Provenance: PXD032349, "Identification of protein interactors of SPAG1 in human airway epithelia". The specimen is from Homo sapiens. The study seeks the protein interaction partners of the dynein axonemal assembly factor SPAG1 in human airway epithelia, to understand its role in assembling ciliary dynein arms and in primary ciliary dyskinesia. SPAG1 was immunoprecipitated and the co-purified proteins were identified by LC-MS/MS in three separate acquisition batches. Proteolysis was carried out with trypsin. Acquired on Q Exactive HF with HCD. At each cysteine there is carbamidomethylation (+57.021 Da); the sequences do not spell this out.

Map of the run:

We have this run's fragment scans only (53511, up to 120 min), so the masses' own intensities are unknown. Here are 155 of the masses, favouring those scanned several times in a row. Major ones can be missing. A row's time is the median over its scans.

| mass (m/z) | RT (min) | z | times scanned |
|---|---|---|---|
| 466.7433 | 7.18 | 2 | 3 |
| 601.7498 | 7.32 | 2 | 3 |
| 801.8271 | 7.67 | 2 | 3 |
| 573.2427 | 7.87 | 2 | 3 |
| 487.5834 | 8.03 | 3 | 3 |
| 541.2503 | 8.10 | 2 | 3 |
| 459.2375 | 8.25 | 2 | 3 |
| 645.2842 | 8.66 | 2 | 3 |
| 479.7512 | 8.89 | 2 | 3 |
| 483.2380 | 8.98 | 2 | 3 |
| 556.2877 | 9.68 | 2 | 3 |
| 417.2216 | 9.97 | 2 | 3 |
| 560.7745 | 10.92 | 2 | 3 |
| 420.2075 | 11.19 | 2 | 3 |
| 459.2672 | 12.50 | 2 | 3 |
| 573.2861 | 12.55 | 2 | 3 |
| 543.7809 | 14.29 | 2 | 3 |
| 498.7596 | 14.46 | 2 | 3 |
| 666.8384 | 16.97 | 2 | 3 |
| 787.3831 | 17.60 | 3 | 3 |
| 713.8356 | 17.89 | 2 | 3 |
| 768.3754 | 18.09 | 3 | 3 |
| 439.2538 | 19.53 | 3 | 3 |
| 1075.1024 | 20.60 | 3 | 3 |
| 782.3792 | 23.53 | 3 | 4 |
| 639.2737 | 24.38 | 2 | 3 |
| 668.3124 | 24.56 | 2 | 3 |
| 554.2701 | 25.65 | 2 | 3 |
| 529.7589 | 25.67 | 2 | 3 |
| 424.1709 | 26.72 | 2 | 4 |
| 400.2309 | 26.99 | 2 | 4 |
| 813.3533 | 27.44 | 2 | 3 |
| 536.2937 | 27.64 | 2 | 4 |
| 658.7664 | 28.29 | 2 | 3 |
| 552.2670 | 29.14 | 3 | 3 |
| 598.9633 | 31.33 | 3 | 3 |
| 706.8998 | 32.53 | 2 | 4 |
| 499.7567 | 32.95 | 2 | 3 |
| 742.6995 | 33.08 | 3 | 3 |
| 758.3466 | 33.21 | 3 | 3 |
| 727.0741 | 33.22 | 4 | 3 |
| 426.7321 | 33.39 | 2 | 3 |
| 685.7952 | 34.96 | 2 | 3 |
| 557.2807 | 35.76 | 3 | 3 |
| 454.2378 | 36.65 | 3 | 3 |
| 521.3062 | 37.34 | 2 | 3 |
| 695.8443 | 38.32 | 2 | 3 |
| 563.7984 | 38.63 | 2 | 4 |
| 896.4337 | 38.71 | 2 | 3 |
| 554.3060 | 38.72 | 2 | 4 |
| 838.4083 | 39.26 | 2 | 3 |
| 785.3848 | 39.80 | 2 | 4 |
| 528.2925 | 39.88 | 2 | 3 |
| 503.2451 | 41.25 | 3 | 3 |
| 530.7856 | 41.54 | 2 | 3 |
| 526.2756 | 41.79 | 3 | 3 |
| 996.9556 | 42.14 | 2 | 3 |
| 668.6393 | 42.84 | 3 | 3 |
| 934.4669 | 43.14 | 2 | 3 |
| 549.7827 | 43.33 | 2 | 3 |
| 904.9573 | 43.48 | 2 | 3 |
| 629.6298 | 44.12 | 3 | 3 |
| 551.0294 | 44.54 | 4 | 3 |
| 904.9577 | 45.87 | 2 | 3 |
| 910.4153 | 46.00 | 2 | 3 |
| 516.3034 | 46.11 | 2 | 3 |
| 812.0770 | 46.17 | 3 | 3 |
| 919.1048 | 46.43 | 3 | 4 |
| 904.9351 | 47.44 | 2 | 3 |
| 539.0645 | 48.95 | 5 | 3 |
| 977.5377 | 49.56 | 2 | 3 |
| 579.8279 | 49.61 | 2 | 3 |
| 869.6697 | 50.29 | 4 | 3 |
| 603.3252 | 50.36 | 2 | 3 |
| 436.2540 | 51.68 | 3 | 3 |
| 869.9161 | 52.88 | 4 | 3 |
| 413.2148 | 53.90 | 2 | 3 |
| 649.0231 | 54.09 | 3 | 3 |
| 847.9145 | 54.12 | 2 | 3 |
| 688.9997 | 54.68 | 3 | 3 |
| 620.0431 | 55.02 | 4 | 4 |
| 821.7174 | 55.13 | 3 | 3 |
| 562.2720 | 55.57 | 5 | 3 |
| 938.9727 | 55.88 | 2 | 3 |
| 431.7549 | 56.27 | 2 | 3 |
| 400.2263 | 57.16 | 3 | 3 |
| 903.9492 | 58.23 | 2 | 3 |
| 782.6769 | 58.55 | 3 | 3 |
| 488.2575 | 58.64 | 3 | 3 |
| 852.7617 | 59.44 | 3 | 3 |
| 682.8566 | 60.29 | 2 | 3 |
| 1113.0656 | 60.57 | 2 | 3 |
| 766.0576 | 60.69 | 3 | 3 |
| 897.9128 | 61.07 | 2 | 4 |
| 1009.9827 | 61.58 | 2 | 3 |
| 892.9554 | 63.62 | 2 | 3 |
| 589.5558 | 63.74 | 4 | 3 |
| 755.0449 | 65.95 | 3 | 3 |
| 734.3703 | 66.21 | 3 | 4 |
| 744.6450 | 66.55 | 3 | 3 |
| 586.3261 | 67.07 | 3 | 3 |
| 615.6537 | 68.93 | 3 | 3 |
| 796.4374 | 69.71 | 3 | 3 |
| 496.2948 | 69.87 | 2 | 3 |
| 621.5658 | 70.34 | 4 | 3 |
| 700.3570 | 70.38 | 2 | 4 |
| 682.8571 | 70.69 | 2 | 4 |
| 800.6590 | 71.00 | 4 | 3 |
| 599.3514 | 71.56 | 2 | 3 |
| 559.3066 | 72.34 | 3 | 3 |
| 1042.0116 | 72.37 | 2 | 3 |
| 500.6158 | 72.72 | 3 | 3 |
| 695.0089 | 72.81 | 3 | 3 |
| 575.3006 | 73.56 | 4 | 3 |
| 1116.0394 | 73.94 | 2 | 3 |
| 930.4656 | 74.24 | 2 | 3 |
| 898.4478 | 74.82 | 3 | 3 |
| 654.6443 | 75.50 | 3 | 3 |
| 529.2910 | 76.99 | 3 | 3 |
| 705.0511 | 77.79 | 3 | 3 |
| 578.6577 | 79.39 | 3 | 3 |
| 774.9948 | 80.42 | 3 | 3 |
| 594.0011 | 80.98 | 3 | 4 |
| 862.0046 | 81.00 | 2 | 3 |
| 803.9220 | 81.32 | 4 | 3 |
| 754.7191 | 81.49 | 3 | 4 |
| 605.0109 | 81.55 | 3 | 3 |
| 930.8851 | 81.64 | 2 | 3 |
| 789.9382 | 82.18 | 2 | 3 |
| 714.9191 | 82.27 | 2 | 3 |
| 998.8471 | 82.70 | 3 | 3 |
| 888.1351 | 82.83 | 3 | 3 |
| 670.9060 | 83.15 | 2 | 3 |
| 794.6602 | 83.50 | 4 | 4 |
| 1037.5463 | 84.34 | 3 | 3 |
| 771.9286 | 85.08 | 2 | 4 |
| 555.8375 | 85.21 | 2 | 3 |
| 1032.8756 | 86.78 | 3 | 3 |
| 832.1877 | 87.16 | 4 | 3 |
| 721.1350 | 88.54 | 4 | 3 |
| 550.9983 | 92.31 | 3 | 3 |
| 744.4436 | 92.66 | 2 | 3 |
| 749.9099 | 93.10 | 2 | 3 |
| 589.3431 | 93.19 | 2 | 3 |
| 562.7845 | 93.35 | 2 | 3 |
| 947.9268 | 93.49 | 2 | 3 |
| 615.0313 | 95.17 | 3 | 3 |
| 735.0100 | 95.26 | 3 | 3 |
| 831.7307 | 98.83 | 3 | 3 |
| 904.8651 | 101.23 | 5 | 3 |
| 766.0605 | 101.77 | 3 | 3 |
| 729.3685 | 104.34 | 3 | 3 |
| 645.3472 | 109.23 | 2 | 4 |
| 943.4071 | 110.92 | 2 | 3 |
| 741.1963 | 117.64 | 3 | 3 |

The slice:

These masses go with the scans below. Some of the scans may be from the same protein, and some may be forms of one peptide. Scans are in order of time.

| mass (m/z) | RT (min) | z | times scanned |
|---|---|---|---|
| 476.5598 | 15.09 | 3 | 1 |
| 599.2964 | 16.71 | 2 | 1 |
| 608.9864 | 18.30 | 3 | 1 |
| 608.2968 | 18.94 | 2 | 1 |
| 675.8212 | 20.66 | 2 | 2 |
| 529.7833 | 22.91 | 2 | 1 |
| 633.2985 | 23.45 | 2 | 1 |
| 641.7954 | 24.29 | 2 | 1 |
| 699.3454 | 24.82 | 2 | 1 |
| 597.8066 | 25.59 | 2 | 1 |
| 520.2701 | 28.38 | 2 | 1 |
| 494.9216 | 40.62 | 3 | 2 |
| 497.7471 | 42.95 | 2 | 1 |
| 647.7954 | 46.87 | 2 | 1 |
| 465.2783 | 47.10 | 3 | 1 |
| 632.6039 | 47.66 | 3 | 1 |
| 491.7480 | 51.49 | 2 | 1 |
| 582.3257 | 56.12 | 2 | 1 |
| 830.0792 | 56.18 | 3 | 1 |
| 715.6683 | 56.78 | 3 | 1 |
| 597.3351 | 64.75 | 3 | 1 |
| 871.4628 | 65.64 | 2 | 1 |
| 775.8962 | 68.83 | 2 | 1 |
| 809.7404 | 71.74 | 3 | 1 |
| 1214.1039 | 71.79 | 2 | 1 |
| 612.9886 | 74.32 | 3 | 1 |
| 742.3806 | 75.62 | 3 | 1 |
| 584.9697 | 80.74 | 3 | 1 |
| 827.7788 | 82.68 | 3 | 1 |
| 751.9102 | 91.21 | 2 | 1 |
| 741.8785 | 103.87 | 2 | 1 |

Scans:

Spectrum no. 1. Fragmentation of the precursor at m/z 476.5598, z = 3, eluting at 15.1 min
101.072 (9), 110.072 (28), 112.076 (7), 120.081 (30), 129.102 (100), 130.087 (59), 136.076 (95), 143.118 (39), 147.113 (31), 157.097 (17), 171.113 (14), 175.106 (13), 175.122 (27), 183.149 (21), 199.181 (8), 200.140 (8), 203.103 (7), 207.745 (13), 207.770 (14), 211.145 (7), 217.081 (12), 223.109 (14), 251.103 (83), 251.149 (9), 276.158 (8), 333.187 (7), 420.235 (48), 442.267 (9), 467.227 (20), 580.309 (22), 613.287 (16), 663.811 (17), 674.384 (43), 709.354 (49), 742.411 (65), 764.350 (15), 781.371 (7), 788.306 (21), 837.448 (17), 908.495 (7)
Assignments:
mz,ion
175.122,y1 +R
467.227,y3 +YE
580.309,y4 +I
709.354,y5 +E
837.448,y6 +K
908.495,y7 +A
613.287,y10++ +DSD
663.811,y11++ +T
203.103,b2 +TT
175.106,a2
442.267,int. AKEI
136.076,imm. Y
First choice: TTDSDAKEIYER
Confidence in the match: 99%
Alternatives: n/a

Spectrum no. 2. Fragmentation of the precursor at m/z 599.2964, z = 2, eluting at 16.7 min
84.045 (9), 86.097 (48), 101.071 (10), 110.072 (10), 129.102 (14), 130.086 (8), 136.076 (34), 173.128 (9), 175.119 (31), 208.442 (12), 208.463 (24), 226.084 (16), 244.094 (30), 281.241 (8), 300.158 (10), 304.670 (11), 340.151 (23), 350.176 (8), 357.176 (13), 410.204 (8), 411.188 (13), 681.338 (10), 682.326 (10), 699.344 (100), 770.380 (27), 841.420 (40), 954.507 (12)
Assignments:
mz,ion
175.119,y1 +R
699.344,y6
350.176,y6++
770.380,y7 +A
841.420,y8 +A
954.507,y9 +L
244.094,b2 +QD
357.176,b3 +L
681.338,y6-H2O
682.326,y6-NH3
226.084,b2-H2O
340.151,b3-NH3
410.204,b4-H2O
411.188,b4-NH3
101.071,a1
300.158,int. DLA
84.045,imm. Q-NH3
86.097,imm. L/I
First choice: QDLAAPPQSDR
Confidence in the match: 99%
Alternatives: n/a

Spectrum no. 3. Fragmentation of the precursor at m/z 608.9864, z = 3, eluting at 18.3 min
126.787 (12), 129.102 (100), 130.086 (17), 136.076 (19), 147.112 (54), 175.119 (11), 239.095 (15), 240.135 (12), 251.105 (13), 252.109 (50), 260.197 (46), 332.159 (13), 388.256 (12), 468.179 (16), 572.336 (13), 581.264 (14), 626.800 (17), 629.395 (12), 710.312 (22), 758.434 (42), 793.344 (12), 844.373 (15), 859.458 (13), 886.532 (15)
Assignments:
mz,ion
147.112,y1 +K
260.197,y2 +L
388.256,y3 +Q
629.395,y5 +QI
758.434,y6 +E
886.532,y7 +K
252.109,b2 +HN
468.179,b4 +SE
581.264,b5 +L
710.312,b6 +E
129.102,y1-H2O
130.086,y1-NH3
793.344,b7-H2O
First choice: HNSELETQKEQIQLK
Confidence in the match: 99%
Alternatives: n/a

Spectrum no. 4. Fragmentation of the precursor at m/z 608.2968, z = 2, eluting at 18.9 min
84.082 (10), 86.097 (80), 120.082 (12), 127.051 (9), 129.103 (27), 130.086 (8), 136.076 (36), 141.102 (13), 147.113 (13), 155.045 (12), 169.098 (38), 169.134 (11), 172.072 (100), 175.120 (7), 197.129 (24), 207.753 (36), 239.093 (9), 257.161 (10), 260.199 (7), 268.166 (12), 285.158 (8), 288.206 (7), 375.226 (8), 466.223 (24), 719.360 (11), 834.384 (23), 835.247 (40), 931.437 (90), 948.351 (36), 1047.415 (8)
Assignments:
mz,ion
147.113,y1 +K
375.226,y3 +VE
719.360,y6 +ESQ
834.384,y7 +D
931.437,y8 +P
466.223,y8++
172.072,b2 +GN
285.158,b3 +I
129.103,y1-H2O
130.086,y1-NH3
155.045,b2-NH3
257.161,a3
84.082,imm. K-NH3
86.097,imm. L/I
First choice: GNIPDESQVEK
Confidence in the match: 99%
Alternatives: n/a

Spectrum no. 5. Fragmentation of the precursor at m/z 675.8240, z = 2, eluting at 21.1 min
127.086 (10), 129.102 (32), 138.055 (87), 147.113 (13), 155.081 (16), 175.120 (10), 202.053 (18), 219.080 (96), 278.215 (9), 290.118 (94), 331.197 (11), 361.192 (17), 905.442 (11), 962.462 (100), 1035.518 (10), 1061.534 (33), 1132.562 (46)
Assignments:
mz,ion
147.113,y1 +K
331.197,y3 +SP
905.442,y8
962.462,y9 +G
1061.534,y10 +V
1132.562,y11 +A
219.080,b2 +AM(+15.99)
290.118,b3 +A
129.102,y1-H2O
155.081,b2-CH4SO
First choice: AM(+15.99)AVGATECISPK
Confidence in the match: 99%
Alternatives: n/a

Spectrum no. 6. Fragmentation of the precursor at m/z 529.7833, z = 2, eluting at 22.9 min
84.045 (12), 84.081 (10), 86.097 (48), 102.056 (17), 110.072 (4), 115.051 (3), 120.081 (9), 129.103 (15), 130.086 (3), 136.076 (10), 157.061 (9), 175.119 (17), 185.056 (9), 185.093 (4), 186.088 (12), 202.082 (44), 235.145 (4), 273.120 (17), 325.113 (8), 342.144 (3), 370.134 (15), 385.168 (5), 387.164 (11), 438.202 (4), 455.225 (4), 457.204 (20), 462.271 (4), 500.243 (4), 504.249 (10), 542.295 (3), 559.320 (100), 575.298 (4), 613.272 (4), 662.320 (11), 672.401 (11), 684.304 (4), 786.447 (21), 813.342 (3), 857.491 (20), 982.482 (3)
Assignments:
mz,ion
175.119,y1 +R
462.271,y4 +SSL
559.320,y5 +P
672.401,y6 +L
786.447,y7 +N
857.491,y8 +A
202.082,b2 +SN
273.120,b3 +A
387.164,b4 +N
500.243,b5 +L
542.295,y5-NH3
185.056,b2-NH3
370.134,b4-NH3
185.093,int. PS
186.088,int. NA
86.097,imm. L/I
First choice: SNANLPSSLR
Confidence in the match: 99%
Alternatives: n/a

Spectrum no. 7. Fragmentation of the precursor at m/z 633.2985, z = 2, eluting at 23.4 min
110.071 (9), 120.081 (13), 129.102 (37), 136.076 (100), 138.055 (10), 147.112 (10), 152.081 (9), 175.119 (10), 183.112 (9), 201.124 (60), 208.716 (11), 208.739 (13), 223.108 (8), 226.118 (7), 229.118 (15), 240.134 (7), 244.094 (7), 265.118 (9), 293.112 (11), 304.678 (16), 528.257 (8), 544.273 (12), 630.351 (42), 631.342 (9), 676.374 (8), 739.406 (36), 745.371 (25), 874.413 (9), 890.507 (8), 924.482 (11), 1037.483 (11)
Assignments:
mz,ion
147.112,y1 +K
630.351,y6
745.371,y7 +D
874.413,y8 +E
1037.483,y9 +Y
229.118,b2 +EV
129.102,y1-H2O
201.124,a2
265.118,int. YE-CO
293.112,int. YE
136.076,imm. Y
First choice: EVYEDPEVTGK
Confidence in the match: 99%
Alternatives: n/a

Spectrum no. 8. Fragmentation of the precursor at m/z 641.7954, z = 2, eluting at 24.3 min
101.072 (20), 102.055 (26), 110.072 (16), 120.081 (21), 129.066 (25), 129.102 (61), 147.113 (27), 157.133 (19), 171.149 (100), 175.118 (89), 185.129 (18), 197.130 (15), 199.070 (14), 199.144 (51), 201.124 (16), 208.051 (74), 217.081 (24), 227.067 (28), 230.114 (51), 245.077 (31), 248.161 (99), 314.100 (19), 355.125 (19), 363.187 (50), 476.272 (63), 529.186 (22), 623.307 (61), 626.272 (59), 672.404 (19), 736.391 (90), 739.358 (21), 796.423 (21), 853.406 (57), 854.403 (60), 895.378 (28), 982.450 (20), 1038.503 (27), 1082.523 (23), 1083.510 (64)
Assignments:
mz,ion
147.113,y1 +K
248.161,y2 +T
363.187,y3 +D
476.272,y4 +L
623.307,y5 +M(+15.99)
736.391,y6 +L
245.077,b2 +ED
129.102,y1-H2O
227.067,b2-H2O
314.100,b3-H2O
529.186,b5-H2O
102.055,a1
217.081,a2
101.072,imm. Q
First choice: EDSSQLM(+15.99)LDTK
Confidence in the match: 99%
Alternatives: n/a

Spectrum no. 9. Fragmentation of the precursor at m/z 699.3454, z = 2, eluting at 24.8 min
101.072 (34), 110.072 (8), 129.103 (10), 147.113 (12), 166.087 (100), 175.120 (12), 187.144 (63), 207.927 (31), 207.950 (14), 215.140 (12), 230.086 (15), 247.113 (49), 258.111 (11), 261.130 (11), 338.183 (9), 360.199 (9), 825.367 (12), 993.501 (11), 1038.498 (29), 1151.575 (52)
Assignments:
mz,ion
147.113,y1 +K
1038.498,y10
1151.575,y11 +L
247.113,b2 +VM(+15.99)
360.199,b3 +L
129.103,y1-H2O
First choice: VM(+15.99)LGETVSSETTK
Confidence in the match: 90%
Alternatives: n/a

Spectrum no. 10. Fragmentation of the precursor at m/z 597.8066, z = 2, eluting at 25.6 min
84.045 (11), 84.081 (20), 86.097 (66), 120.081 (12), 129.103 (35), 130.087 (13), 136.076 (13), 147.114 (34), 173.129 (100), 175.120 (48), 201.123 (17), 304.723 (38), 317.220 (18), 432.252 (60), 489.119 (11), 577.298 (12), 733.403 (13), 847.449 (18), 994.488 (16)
Assignments:
mz,ion
147.114,y1 +K
317.220,y3 +GI
432.252,y4 +N(+0.98)
733.403,y7 +STI
847.449,y8 +N
994.488,y9 +M(+15.99)
201.123,b2 +SL
129.103,y1-H2O
130.087,y1-NH3
173.129,a2
84.081,imm. K-NH3
86.097,imm. L/I
First choice: SLM(+15.99)NSTIN(+0.98)GIK
Confidence in the match: 98%
Alternatives: n/a

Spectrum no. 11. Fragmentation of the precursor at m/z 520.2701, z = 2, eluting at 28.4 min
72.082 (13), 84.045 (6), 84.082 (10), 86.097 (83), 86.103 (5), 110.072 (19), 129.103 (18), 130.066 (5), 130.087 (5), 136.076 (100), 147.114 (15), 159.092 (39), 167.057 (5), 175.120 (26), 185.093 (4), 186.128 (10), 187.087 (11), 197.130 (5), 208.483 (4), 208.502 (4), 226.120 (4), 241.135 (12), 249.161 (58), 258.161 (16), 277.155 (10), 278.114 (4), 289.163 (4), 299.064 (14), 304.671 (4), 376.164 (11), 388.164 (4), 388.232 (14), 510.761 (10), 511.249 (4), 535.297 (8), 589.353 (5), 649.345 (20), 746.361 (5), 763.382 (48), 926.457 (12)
Assignments:
mz,ion
175.120,y1 +R
289.163,y2 +N
388.232,y3 +V
535.297,y4 +F
649.345,y5 +N
763.382,y6 +N
926.457,y7 +Y
277.155,b2 +LY
746.361,y6-NH3
249.161,a2
278.114,int. YN
376.164,int. NNF
72.082,imm. V
86.097,imm. L/I
136.076,imm. Y
First choice: LYNNFVNR
Confidence in the match: 99%
Alternatives: n/a

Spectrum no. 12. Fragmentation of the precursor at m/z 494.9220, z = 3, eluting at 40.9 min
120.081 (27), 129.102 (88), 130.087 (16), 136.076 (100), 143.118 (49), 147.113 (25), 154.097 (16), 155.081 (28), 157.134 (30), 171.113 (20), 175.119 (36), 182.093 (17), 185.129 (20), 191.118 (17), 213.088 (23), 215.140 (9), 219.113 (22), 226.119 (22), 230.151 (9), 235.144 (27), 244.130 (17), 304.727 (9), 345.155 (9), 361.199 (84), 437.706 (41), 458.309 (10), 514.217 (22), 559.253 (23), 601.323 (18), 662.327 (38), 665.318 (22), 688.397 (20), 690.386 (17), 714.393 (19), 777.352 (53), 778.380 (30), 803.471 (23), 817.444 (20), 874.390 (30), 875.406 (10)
Assignments:
mz,ion
147.113,y1 +K
665.318,y5
129.102,y1-H2O
130.087,y1-NH3
230.151,y2-CH4SO
601.323,y5-CH4SO
182.093,b2-H2O
345.155,b3-H2O
559.253,b5-H2O
136.076,imm. Y
First choice: QAYVDKLEELM(+15.99)K
Confidence in the match: 60%
Alternatives: n/a

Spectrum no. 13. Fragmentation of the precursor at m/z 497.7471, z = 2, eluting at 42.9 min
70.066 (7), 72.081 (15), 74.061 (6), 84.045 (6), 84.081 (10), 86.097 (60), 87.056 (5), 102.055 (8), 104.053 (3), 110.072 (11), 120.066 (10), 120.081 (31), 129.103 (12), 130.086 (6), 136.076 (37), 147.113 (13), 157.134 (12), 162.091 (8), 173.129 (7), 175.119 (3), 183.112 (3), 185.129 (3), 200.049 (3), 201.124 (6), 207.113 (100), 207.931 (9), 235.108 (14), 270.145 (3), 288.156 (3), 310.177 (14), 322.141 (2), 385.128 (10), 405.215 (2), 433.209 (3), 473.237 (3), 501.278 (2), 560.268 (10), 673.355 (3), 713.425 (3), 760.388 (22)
Assignments:
mz,ion
147.113,y1 +K
310.177,y2 +Y
473.237,y3 +Y
560.268,y4 +S
673.355,y5 +L
760.388,y6 +S
235.108,b2 +SF
322.141,b3 +S
129.103,y1-H2O
130.086,y1-NH3
207.113,a2
173.129,int. SL-CO
183.112,int. SL-H2O
201.124,int. SL
270.145,int. SLS-H2O
288.156,int. SLS
84.081,imm. K-NH3
86.097,imm. L/I
120.081,imm. F
136.076,imm. Y
First choice: SFSLSYYK
Confidence in the match: 99%
Alternatives: n/a

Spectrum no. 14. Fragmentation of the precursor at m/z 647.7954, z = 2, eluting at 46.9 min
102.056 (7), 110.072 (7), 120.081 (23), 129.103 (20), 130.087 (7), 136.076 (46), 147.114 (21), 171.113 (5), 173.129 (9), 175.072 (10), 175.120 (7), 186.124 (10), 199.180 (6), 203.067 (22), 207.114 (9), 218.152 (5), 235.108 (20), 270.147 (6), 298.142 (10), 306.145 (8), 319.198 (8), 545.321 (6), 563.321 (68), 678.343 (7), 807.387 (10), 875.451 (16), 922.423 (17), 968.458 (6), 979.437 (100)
Assignments:
mz,ion
147.114,y1 +K
218.152,y2 +A
319.198,y3 +T
563.321,y5 +PF
678.343,y6 +D
807.387,y7 +E
922.423,y8 +D
979.437,y9 +G
203.067,b2 +DS
129.103,y1-H2O
130.087,y1-NH3
298.142,b3-H2O
175.072,a2
171.113,int. IG
102.056,imm. E
120.081,imm. F
First choice: DSIGDEDPFTAK
Confidence in the match: 99%
Alternatives: n/a

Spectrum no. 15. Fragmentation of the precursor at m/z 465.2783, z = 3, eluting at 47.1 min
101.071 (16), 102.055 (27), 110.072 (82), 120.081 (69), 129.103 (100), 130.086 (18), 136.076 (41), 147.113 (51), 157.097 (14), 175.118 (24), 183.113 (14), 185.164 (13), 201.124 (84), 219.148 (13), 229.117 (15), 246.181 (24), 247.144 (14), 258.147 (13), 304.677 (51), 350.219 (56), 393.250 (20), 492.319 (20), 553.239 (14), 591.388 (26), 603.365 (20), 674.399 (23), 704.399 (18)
Assignments:
mz,ion
147.113,y1 +K
246.181,y2 +V
393.250,y3 +F
492.319,y4 +V
591.388,y5 +V
350.219,b3 +LVH
603.365,b6 +PGV
674.399,b7 +A
129.103,y1-H2O
130.086,y1-NH3
185.164,a2
157.097,int. GV
201.124,int. EV-CO
219.148,int. VF-CO
229.117,int. EV
247.144,int. VF
102.055,imm. E
110.072,imm. H
120.081,imm. F
First choice: LVHPGVAEVVFVK
Confidence in the match: 99%
Alternatives: n/a

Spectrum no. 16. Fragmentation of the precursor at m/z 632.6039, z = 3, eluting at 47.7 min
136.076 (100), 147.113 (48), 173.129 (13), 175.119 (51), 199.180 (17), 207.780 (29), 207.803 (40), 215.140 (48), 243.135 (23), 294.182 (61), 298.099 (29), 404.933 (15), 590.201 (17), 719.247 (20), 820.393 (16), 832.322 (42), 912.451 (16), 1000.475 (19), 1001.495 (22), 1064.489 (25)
Assignments:
mz,ion
147.113,y1 +K
294.182,y2 +F
820.393,y6
1064.489,y8 +PM(+15.99)
243.135,b2 +IE
832.322,b6
215.140,a2
298.099,int. CH
590.201,int. ECHY
136.076,imm. Y
First choice: IECHYEPM(+15.99)ESYFFK
Confidence in the match: 90%
Alternatives: n/a

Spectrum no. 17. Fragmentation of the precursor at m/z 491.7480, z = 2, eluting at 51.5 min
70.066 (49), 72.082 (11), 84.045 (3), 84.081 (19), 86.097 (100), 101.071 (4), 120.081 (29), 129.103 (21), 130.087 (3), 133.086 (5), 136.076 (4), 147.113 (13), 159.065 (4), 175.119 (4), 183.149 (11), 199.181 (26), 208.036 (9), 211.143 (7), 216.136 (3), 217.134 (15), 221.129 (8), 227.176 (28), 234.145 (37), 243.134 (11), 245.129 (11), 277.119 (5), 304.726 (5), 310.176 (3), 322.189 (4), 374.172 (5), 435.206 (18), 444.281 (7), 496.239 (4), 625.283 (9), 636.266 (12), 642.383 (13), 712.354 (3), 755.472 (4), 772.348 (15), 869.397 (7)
Assignments:
mz,ion
147.113,y1 +K
234.145,y2 +S
496.239,y4 +FD
625.283,y5 +E
772.348,y6 +F
869.397,y7 +P
435.206,y7++
211.143,b2 +LP
129.103,y1-H2O
130.087,y1-NH3
216.136,y2-H2O
183.149,a2
217.134,int. PF-CO
245.129,int. PF
277.119,int. FE
374.172,int. PFE
636.266,int. PFEFD
70.066,imm. P
84.045,imm. E-H2O
84.081,imm. K-NH3
86.097,imm. L/I
120.081,imm. F
First choice: LPFEFDSK
Confidence in the match: 99%
Alternatives: n/a

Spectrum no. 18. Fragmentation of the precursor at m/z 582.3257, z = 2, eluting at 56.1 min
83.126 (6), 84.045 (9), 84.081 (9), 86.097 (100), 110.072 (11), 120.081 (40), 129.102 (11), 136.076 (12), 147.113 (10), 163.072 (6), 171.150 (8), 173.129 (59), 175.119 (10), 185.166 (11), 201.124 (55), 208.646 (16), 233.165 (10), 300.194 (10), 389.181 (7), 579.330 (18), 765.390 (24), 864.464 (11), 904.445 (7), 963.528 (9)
Assignments:
mz,ion
175.119,y1 +R
579.330,y5
765.390,y7 +AD
864.464,y8 +V
963.528,y9 +V
201.124,b2 +TV
300.194,b3 +V
173.129,a2
86.097,imm. L/I
120.081,imm. F
First choice: TVVVADFGLSR
Confidence in the match: 99%
Alternatives: n/a

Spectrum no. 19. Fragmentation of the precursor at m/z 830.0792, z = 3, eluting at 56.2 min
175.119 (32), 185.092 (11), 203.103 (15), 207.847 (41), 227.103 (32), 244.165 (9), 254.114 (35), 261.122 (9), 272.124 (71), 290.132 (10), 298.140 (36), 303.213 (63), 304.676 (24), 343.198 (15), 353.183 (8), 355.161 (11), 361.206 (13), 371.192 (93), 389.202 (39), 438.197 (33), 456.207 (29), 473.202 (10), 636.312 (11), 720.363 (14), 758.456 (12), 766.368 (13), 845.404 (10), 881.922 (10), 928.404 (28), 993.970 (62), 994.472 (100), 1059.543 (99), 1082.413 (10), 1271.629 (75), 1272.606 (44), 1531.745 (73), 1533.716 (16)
Assignments:
mz,ion
175.119,y1 +R
303.213,y2 +K
720.363,y6
1059.543,y9 +PLE
1271.629,y11 +PD
636.312,y11++
1531.745,y13 +PY
766.368,y13++
845.404,y15++ +GT
993.970,y18++ +PEA
203.103,b2 +TT
290.132,b3 +S
389.202,b4 +V
185.092,b2-H2O
272.124,b3-H2O
371.192,b4-H2O
361.206,a4
227.103,int. PE
261.122,int. PY
298.140,int. PEA
355.161,int. PEAG
456.207,int. PEAGT
473.202,int. PYPD
994.472,y18++ 13C
First choice: TTSVIPEAGTPYPDPLEQSSDKR
Confidence in the match: 99%
Alternatives: n/a

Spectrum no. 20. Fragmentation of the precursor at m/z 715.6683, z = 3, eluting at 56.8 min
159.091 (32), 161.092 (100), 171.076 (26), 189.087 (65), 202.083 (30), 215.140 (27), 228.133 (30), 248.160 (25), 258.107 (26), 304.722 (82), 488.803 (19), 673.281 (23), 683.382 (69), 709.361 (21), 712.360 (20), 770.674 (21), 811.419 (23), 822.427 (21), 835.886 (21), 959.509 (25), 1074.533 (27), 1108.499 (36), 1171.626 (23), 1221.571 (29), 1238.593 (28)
Assignments:
mz,ion
248.160,y2 +TK
709.361,y6
822.427,y7 +L
959.509,y8 +H
1074.533,y9 +D
189.087,b2 +TS
171.076,b2-H2O
258.107,b3-H2O
161.092,a2
First choice: TSSNSGFNLYDHLSNM(+15.99)LTK
Confidence in the match: 90%
Alternatives: n/a

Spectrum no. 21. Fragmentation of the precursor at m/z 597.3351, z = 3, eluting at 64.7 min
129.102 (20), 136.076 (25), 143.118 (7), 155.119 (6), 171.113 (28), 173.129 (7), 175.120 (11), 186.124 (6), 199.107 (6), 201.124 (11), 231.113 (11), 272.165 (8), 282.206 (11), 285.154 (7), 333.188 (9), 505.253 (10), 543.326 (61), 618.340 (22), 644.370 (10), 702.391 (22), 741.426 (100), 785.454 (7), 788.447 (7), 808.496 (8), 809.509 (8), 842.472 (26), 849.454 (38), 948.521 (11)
Assignments:
mz,ion
175.120,y1 +R
333.188,y3 +GT
543.326,y5 +PL
272.165,y5++
644.370,y6 +T
741.426,y7 +P
842.472,y8 +T
702.391,b6
849.454,b7 +F
948.521,b8 +V
785.454,b7-CH4SO
143.118,int. LG-CO
171.113,int. LG
173.129,int. VT-CO
199.107,int. TP
201.124,int. VT
First choice: KVM(+15.99)VLDFVTPTPLGTR
Confidence in the match: 99%
Alternatives: n/a

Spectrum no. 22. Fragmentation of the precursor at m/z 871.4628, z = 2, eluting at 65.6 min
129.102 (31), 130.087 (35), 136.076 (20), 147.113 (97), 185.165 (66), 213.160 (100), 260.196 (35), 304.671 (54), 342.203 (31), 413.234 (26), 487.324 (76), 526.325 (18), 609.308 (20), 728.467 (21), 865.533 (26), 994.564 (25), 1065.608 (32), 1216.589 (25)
Assignments: no assignments
First choice: not identified

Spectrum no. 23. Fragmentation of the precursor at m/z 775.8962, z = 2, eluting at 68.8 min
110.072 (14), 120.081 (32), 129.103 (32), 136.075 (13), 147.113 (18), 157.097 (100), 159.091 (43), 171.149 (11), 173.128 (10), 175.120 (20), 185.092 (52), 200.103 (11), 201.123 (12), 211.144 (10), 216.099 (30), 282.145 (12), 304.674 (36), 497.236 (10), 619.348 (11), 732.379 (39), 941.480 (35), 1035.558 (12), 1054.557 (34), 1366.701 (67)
Assignments:
mz,ion
147.113,y1 +K
941.480,y8
1054.557,y9 +L
1366.701,y12 +PSQ
732.379,y13++ +P
185.092,b2 +SP
282.145,b3 +P
497.236,b5 +SQ
129.103,y1-H2O
157.097,a2
173.128,int. VT-CO
201.123,int. VT
216.099,int. SQ
120.081,imm. F
159.091,imm. W
First choice: SPPSQLFSSVTSWK
Confidence in the match: 90%
Alternatives: n/a

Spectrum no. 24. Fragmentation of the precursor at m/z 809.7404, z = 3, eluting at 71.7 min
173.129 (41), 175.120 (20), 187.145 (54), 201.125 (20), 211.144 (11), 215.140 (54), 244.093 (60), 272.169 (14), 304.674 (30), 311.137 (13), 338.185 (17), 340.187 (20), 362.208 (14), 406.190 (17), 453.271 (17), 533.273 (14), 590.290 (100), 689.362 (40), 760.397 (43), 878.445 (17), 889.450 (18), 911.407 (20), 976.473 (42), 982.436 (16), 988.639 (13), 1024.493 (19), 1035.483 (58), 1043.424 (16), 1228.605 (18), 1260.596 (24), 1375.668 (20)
Assignments:
mz,ion
175.120,y1 +R
272.169,y2 +P
533.273,y5 +SSS
590.290,y6 +G
689.362,y7 +V
760.397,y8 +A
889.450,y9 +E
976.473,y10 +S
215.140,b2 +TL
362.208,b3 +F
1024.493,y21-H2O++
187.145,a2
211.144,int. PL
First choice: TLFYSSPLLGPSSTSEAVGSSSPR
Confidence in the match: 90%
Alternatives: n/a

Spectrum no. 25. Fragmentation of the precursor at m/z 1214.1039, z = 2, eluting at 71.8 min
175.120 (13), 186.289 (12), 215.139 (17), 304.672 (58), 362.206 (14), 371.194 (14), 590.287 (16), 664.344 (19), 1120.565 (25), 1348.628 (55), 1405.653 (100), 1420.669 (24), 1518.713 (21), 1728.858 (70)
The same neutral mass as scan 24, in a different charge state and at about the same time. Shared peaks include that scan's b2, b3, y1 and y6.
Assignments:
mz,ion
175.120,y1 +R
590.287,y6
1348.628,y14
1405.653,y15 +G
1518.713,y16 +L
1728.858,y18 +PL
215.139,b2 +TL
362.206,b3 +F
First choice: TLFYSSPLLGPSSTSEAVGSSSPR
Confidence in the match: 90%
Alternatives: n/a

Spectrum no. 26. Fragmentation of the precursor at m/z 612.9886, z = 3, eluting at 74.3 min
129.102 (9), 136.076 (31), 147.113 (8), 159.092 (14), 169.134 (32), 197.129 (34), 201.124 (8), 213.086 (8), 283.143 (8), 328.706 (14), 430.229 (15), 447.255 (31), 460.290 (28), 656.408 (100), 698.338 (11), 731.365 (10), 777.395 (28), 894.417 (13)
Assignments:
mz,ion
460.290,y4
656.408,y6 +PV
328.706,y6++
201.124,b2 +LS
First choice: LSFEQGGSEFVPVVVSR
Confidence in the match: 60%
Alternatives: n/a

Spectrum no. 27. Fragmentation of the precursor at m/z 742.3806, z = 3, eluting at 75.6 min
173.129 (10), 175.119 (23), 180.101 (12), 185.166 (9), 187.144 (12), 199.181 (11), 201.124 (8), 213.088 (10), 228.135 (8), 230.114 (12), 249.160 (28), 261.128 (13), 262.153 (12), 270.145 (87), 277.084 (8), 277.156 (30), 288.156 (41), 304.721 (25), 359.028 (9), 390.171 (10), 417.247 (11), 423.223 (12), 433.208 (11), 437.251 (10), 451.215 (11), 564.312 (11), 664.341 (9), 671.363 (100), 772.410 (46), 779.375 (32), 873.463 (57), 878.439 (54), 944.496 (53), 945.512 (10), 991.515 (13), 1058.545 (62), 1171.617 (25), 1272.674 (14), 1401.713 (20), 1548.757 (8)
Assignments:
mz,ion
175.119,y1 +R
437.251,y3 +YV
671.363,y5 +PH
772.410,y6 +T
873.463,y7 +T
944.496,y8 +A
1058.545,y9 +N
1171.617,y10 +L
1272.674,y11 +T
1401.713,y12 +E
1548.757,y13 +M(+15.99)
288.156,b3 +SSL
451.215,b4 +Y
564.312,b5 +L
270.145,b3-H2O
433.208,b4-H2O
423.223,a4
173.129,int. SL-CO
201.124,int. SL
228.135,int. LN
249.160,int. LY-CO
261.128,int. LM(+15.99)
277.084,int. M(+15.99)E
277.156,int. LY
390.171,int. LM(+15.99)E
First choice: SSLYLLM(+15.99)ETLNATTPHYVR
Confidence in the match: 99%
Alternatives: n/a

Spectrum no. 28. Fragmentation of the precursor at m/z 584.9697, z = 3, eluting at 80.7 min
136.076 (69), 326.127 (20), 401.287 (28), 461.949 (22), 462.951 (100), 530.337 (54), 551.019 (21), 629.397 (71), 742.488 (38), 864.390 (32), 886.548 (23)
Assignments:
mz,ion
401.287,y3 +ILR
530.337,y4 +E
629.397,y5 +V
742.488,y6 +L
864.390,b7
136.076,imm. Y
First choice: NRDTVYDM(+15.99)LVEILR
Confidence in the match: 90%
Alternatives: n/a

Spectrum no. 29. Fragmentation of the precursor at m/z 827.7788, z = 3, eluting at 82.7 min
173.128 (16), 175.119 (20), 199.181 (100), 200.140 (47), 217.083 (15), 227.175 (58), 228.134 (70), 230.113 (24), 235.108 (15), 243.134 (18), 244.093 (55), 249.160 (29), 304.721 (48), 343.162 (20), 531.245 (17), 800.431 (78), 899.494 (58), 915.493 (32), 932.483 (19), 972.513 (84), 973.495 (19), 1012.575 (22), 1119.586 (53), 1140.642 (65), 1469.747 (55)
Assignments:
mz,ion
800.431,y7
1140.642,y10 +QLV
227.175,b2 +LL
899.494,b9
1012.575,b10 +L
1469.747,b14
1119.586,y21-NH3++
199.181,a2
200.140,int. LN-CO
228.134,int. LN
230.113,int. ATG
244.093,int. NE
343.162,int. DVQ
First choice: LLNEATGSLLDDVQLVNTLHTSK
Confidence in the match: 90%
Alternatives: n/a

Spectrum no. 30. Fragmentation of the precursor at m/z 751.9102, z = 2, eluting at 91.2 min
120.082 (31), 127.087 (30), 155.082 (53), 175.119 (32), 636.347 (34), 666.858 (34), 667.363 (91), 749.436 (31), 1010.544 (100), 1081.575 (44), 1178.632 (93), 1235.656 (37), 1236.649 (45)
Assignments:
mz,ion
175.119,y1 +R
636.347,y5
749.436,y6 +L
1010.544,y9 +GGF
1081.575,y10 +A
1178.632,y11 +P
1235.656,y12 +G
666.858,y13++ +P
127.087,int. GP-CO
155.082,int. GP
120.082,imm. F
1236.649,y12 13C
First choice: LGPGPAGGFLSNLFR
Confidence in the match: 99%
Alternatives: n/a

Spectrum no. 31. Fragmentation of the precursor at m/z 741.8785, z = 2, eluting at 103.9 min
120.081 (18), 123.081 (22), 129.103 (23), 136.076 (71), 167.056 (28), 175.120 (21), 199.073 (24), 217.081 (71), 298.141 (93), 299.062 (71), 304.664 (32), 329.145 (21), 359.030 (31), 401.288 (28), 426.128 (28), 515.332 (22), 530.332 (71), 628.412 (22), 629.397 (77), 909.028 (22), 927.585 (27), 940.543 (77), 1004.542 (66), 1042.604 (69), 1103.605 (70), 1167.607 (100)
Compared with scan 28, the neutral mass is about 270.14 Da lighter. Shared peaks include that scan's y3, y4 and y5.
Assignments:
mz,ion
175.120,y1 +R
401.288,y3 +IL
530.332,y4 +E
629.397,y5 +V
1004.542,y8 +DM(+15.99)L
1167.607,y9 +Y
217.081,b2 +DT
940.543,y8-CH4SO
1103.605,y9-CH4SO
199.073,b2-H2O
298.141,b3-H2O
136.076,imm. Y
First choice: DTVYDM(+15.99)LVEILR
Confidence in the match: 99%
Alternatives: n/a
Further peaks fit a co-eluting peptide: QEAIDWLLGLAVR, charge 2, m/z 742.42; its peaks: b3 329.145, y5 515.332, y6 628.412, y9 1042.604

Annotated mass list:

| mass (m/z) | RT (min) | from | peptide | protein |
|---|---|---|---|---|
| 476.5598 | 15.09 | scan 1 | TTDSDAKEIYER | MYO5C |
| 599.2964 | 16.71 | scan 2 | QDLAAPPQSDR | RSPH4A |
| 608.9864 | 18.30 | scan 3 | HNSELETQKEQIQLK | MYO5C |
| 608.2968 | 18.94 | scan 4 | GNIPDESQVEK | PLEKHS1 |
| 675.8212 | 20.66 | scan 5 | AM(+15.99)AVGATECISPK | ADH7 |
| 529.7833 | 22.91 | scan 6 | SNANLPSSLR | UBE3D |
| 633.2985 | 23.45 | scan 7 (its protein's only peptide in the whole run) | EVYEDPEVTGK | CFAP91 (rests on one peptide) |
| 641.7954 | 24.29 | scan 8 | EDSSQLM(+15.99)LDTK | MYO5C |
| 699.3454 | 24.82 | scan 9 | VM(+15.99)LGETVSSETTK | UBE3D |
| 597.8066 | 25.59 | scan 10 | SLM(+15.99)NSTIN(+0.98)GIK | MYO5C |
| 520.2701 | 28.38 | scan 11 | LYNNFVNR | MYO5C |
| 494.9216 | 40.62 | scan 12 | QAYVDKLEELM(+15.99)K (uncertain) | HSPH1, if the peptide is right |
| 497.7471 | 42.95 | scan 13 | SFSLSYYK | PLEKHS1 |
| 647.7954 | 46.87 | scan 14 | DSIGDEDPFTAK | IFT122 |
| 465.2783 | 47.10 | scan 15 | LVHPGVAEVVFVK | POLDIP3 |
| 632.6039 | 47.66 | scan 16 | IECHYEPM(+15.99)ESYFFK | PLEKHS1 |
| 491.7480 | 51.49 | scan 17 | LPFEFDSK | MYO5C |
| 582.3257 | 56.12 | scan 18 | TVVVADFGLSR | LIMK2 |
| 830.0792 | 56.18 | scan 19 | TTSVIPEAGTPYPDPLEQSSDKR | RSPH4A |
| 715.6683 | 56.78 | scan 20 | TSSNSGFNLYDHLSNM(+15.99)LTK | RSPH4A |
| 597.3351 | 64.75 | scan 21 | KVM(+15.99)VLDFVTPTPLGTR | TXNRD1 |
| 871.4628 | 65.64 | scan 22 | unknown | - |
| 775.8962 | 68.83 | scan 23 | SPPSQLFSSVTSWK | PLEKHS1 |
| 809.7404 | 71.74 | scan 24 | TLFYSSPLLGPSSTSEAVGSSSPR | PLEKHS1 |
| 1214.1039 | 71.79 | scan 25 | TLFYSSPLLGPSSTSEAVGSSSPR | PLEKHS1 |
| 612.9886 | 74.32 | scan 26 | LSFEQGGSEFVPVVVSR (uncertain) | IFT122, if the peptide is right |
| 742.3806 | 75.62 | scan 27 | SSLYLLM(+15.99)ETLNATTPHYVR | MYO5C |
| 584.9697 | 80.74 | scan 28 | NRDTVYDM(+15.99)LVEILR | MYO5C |
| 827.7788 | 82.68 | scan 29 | LLNEATGSLLDDVQLVNTLHTSK | DNAH2 |
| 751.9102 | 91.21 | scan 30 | LGPGPAGGFLSNLFR | BICDL2 |
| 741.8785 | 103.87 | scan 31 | DTVYDM(+15.99)LVEILR | MYO5C |

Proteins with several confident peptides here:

- Scans 1, 3, 8, 10, 11, 17, 27, 28 and 31: 9 peptides of Unconventional myosin-Vc (MYO5C, Q9NQX4). These scans cover residues 525-532, 566-579, 630-648, 657-664, 964-978, 1418-1428, 1646-1657 and 1699-1709 of its 1742 residues.
- Scans 2, 19 and 20: 3 peptides of Radial spoke head protein 4 homolog A (RSPH4A, Q5TD94). These scans cover residues 102-135 and 221-239 of its 716 residues.
- Scans 4, 13, 16, 23, 24 and 25: 5 peptides of Pleckstrin homology domain-containing family S member 1 (PLEKHS1, Q5SXH7). These scans cover residues 24-37, 50-57, 149-172, 244-257 and 310-320 of its 465 residues.
- Scans 6 and 9: 2 peptides of E3 ubiquitin-protein ligase E3D (UBE3D, Q7Z6J8). These scans cover residues 214-226 and 368-377 of its 389 residues.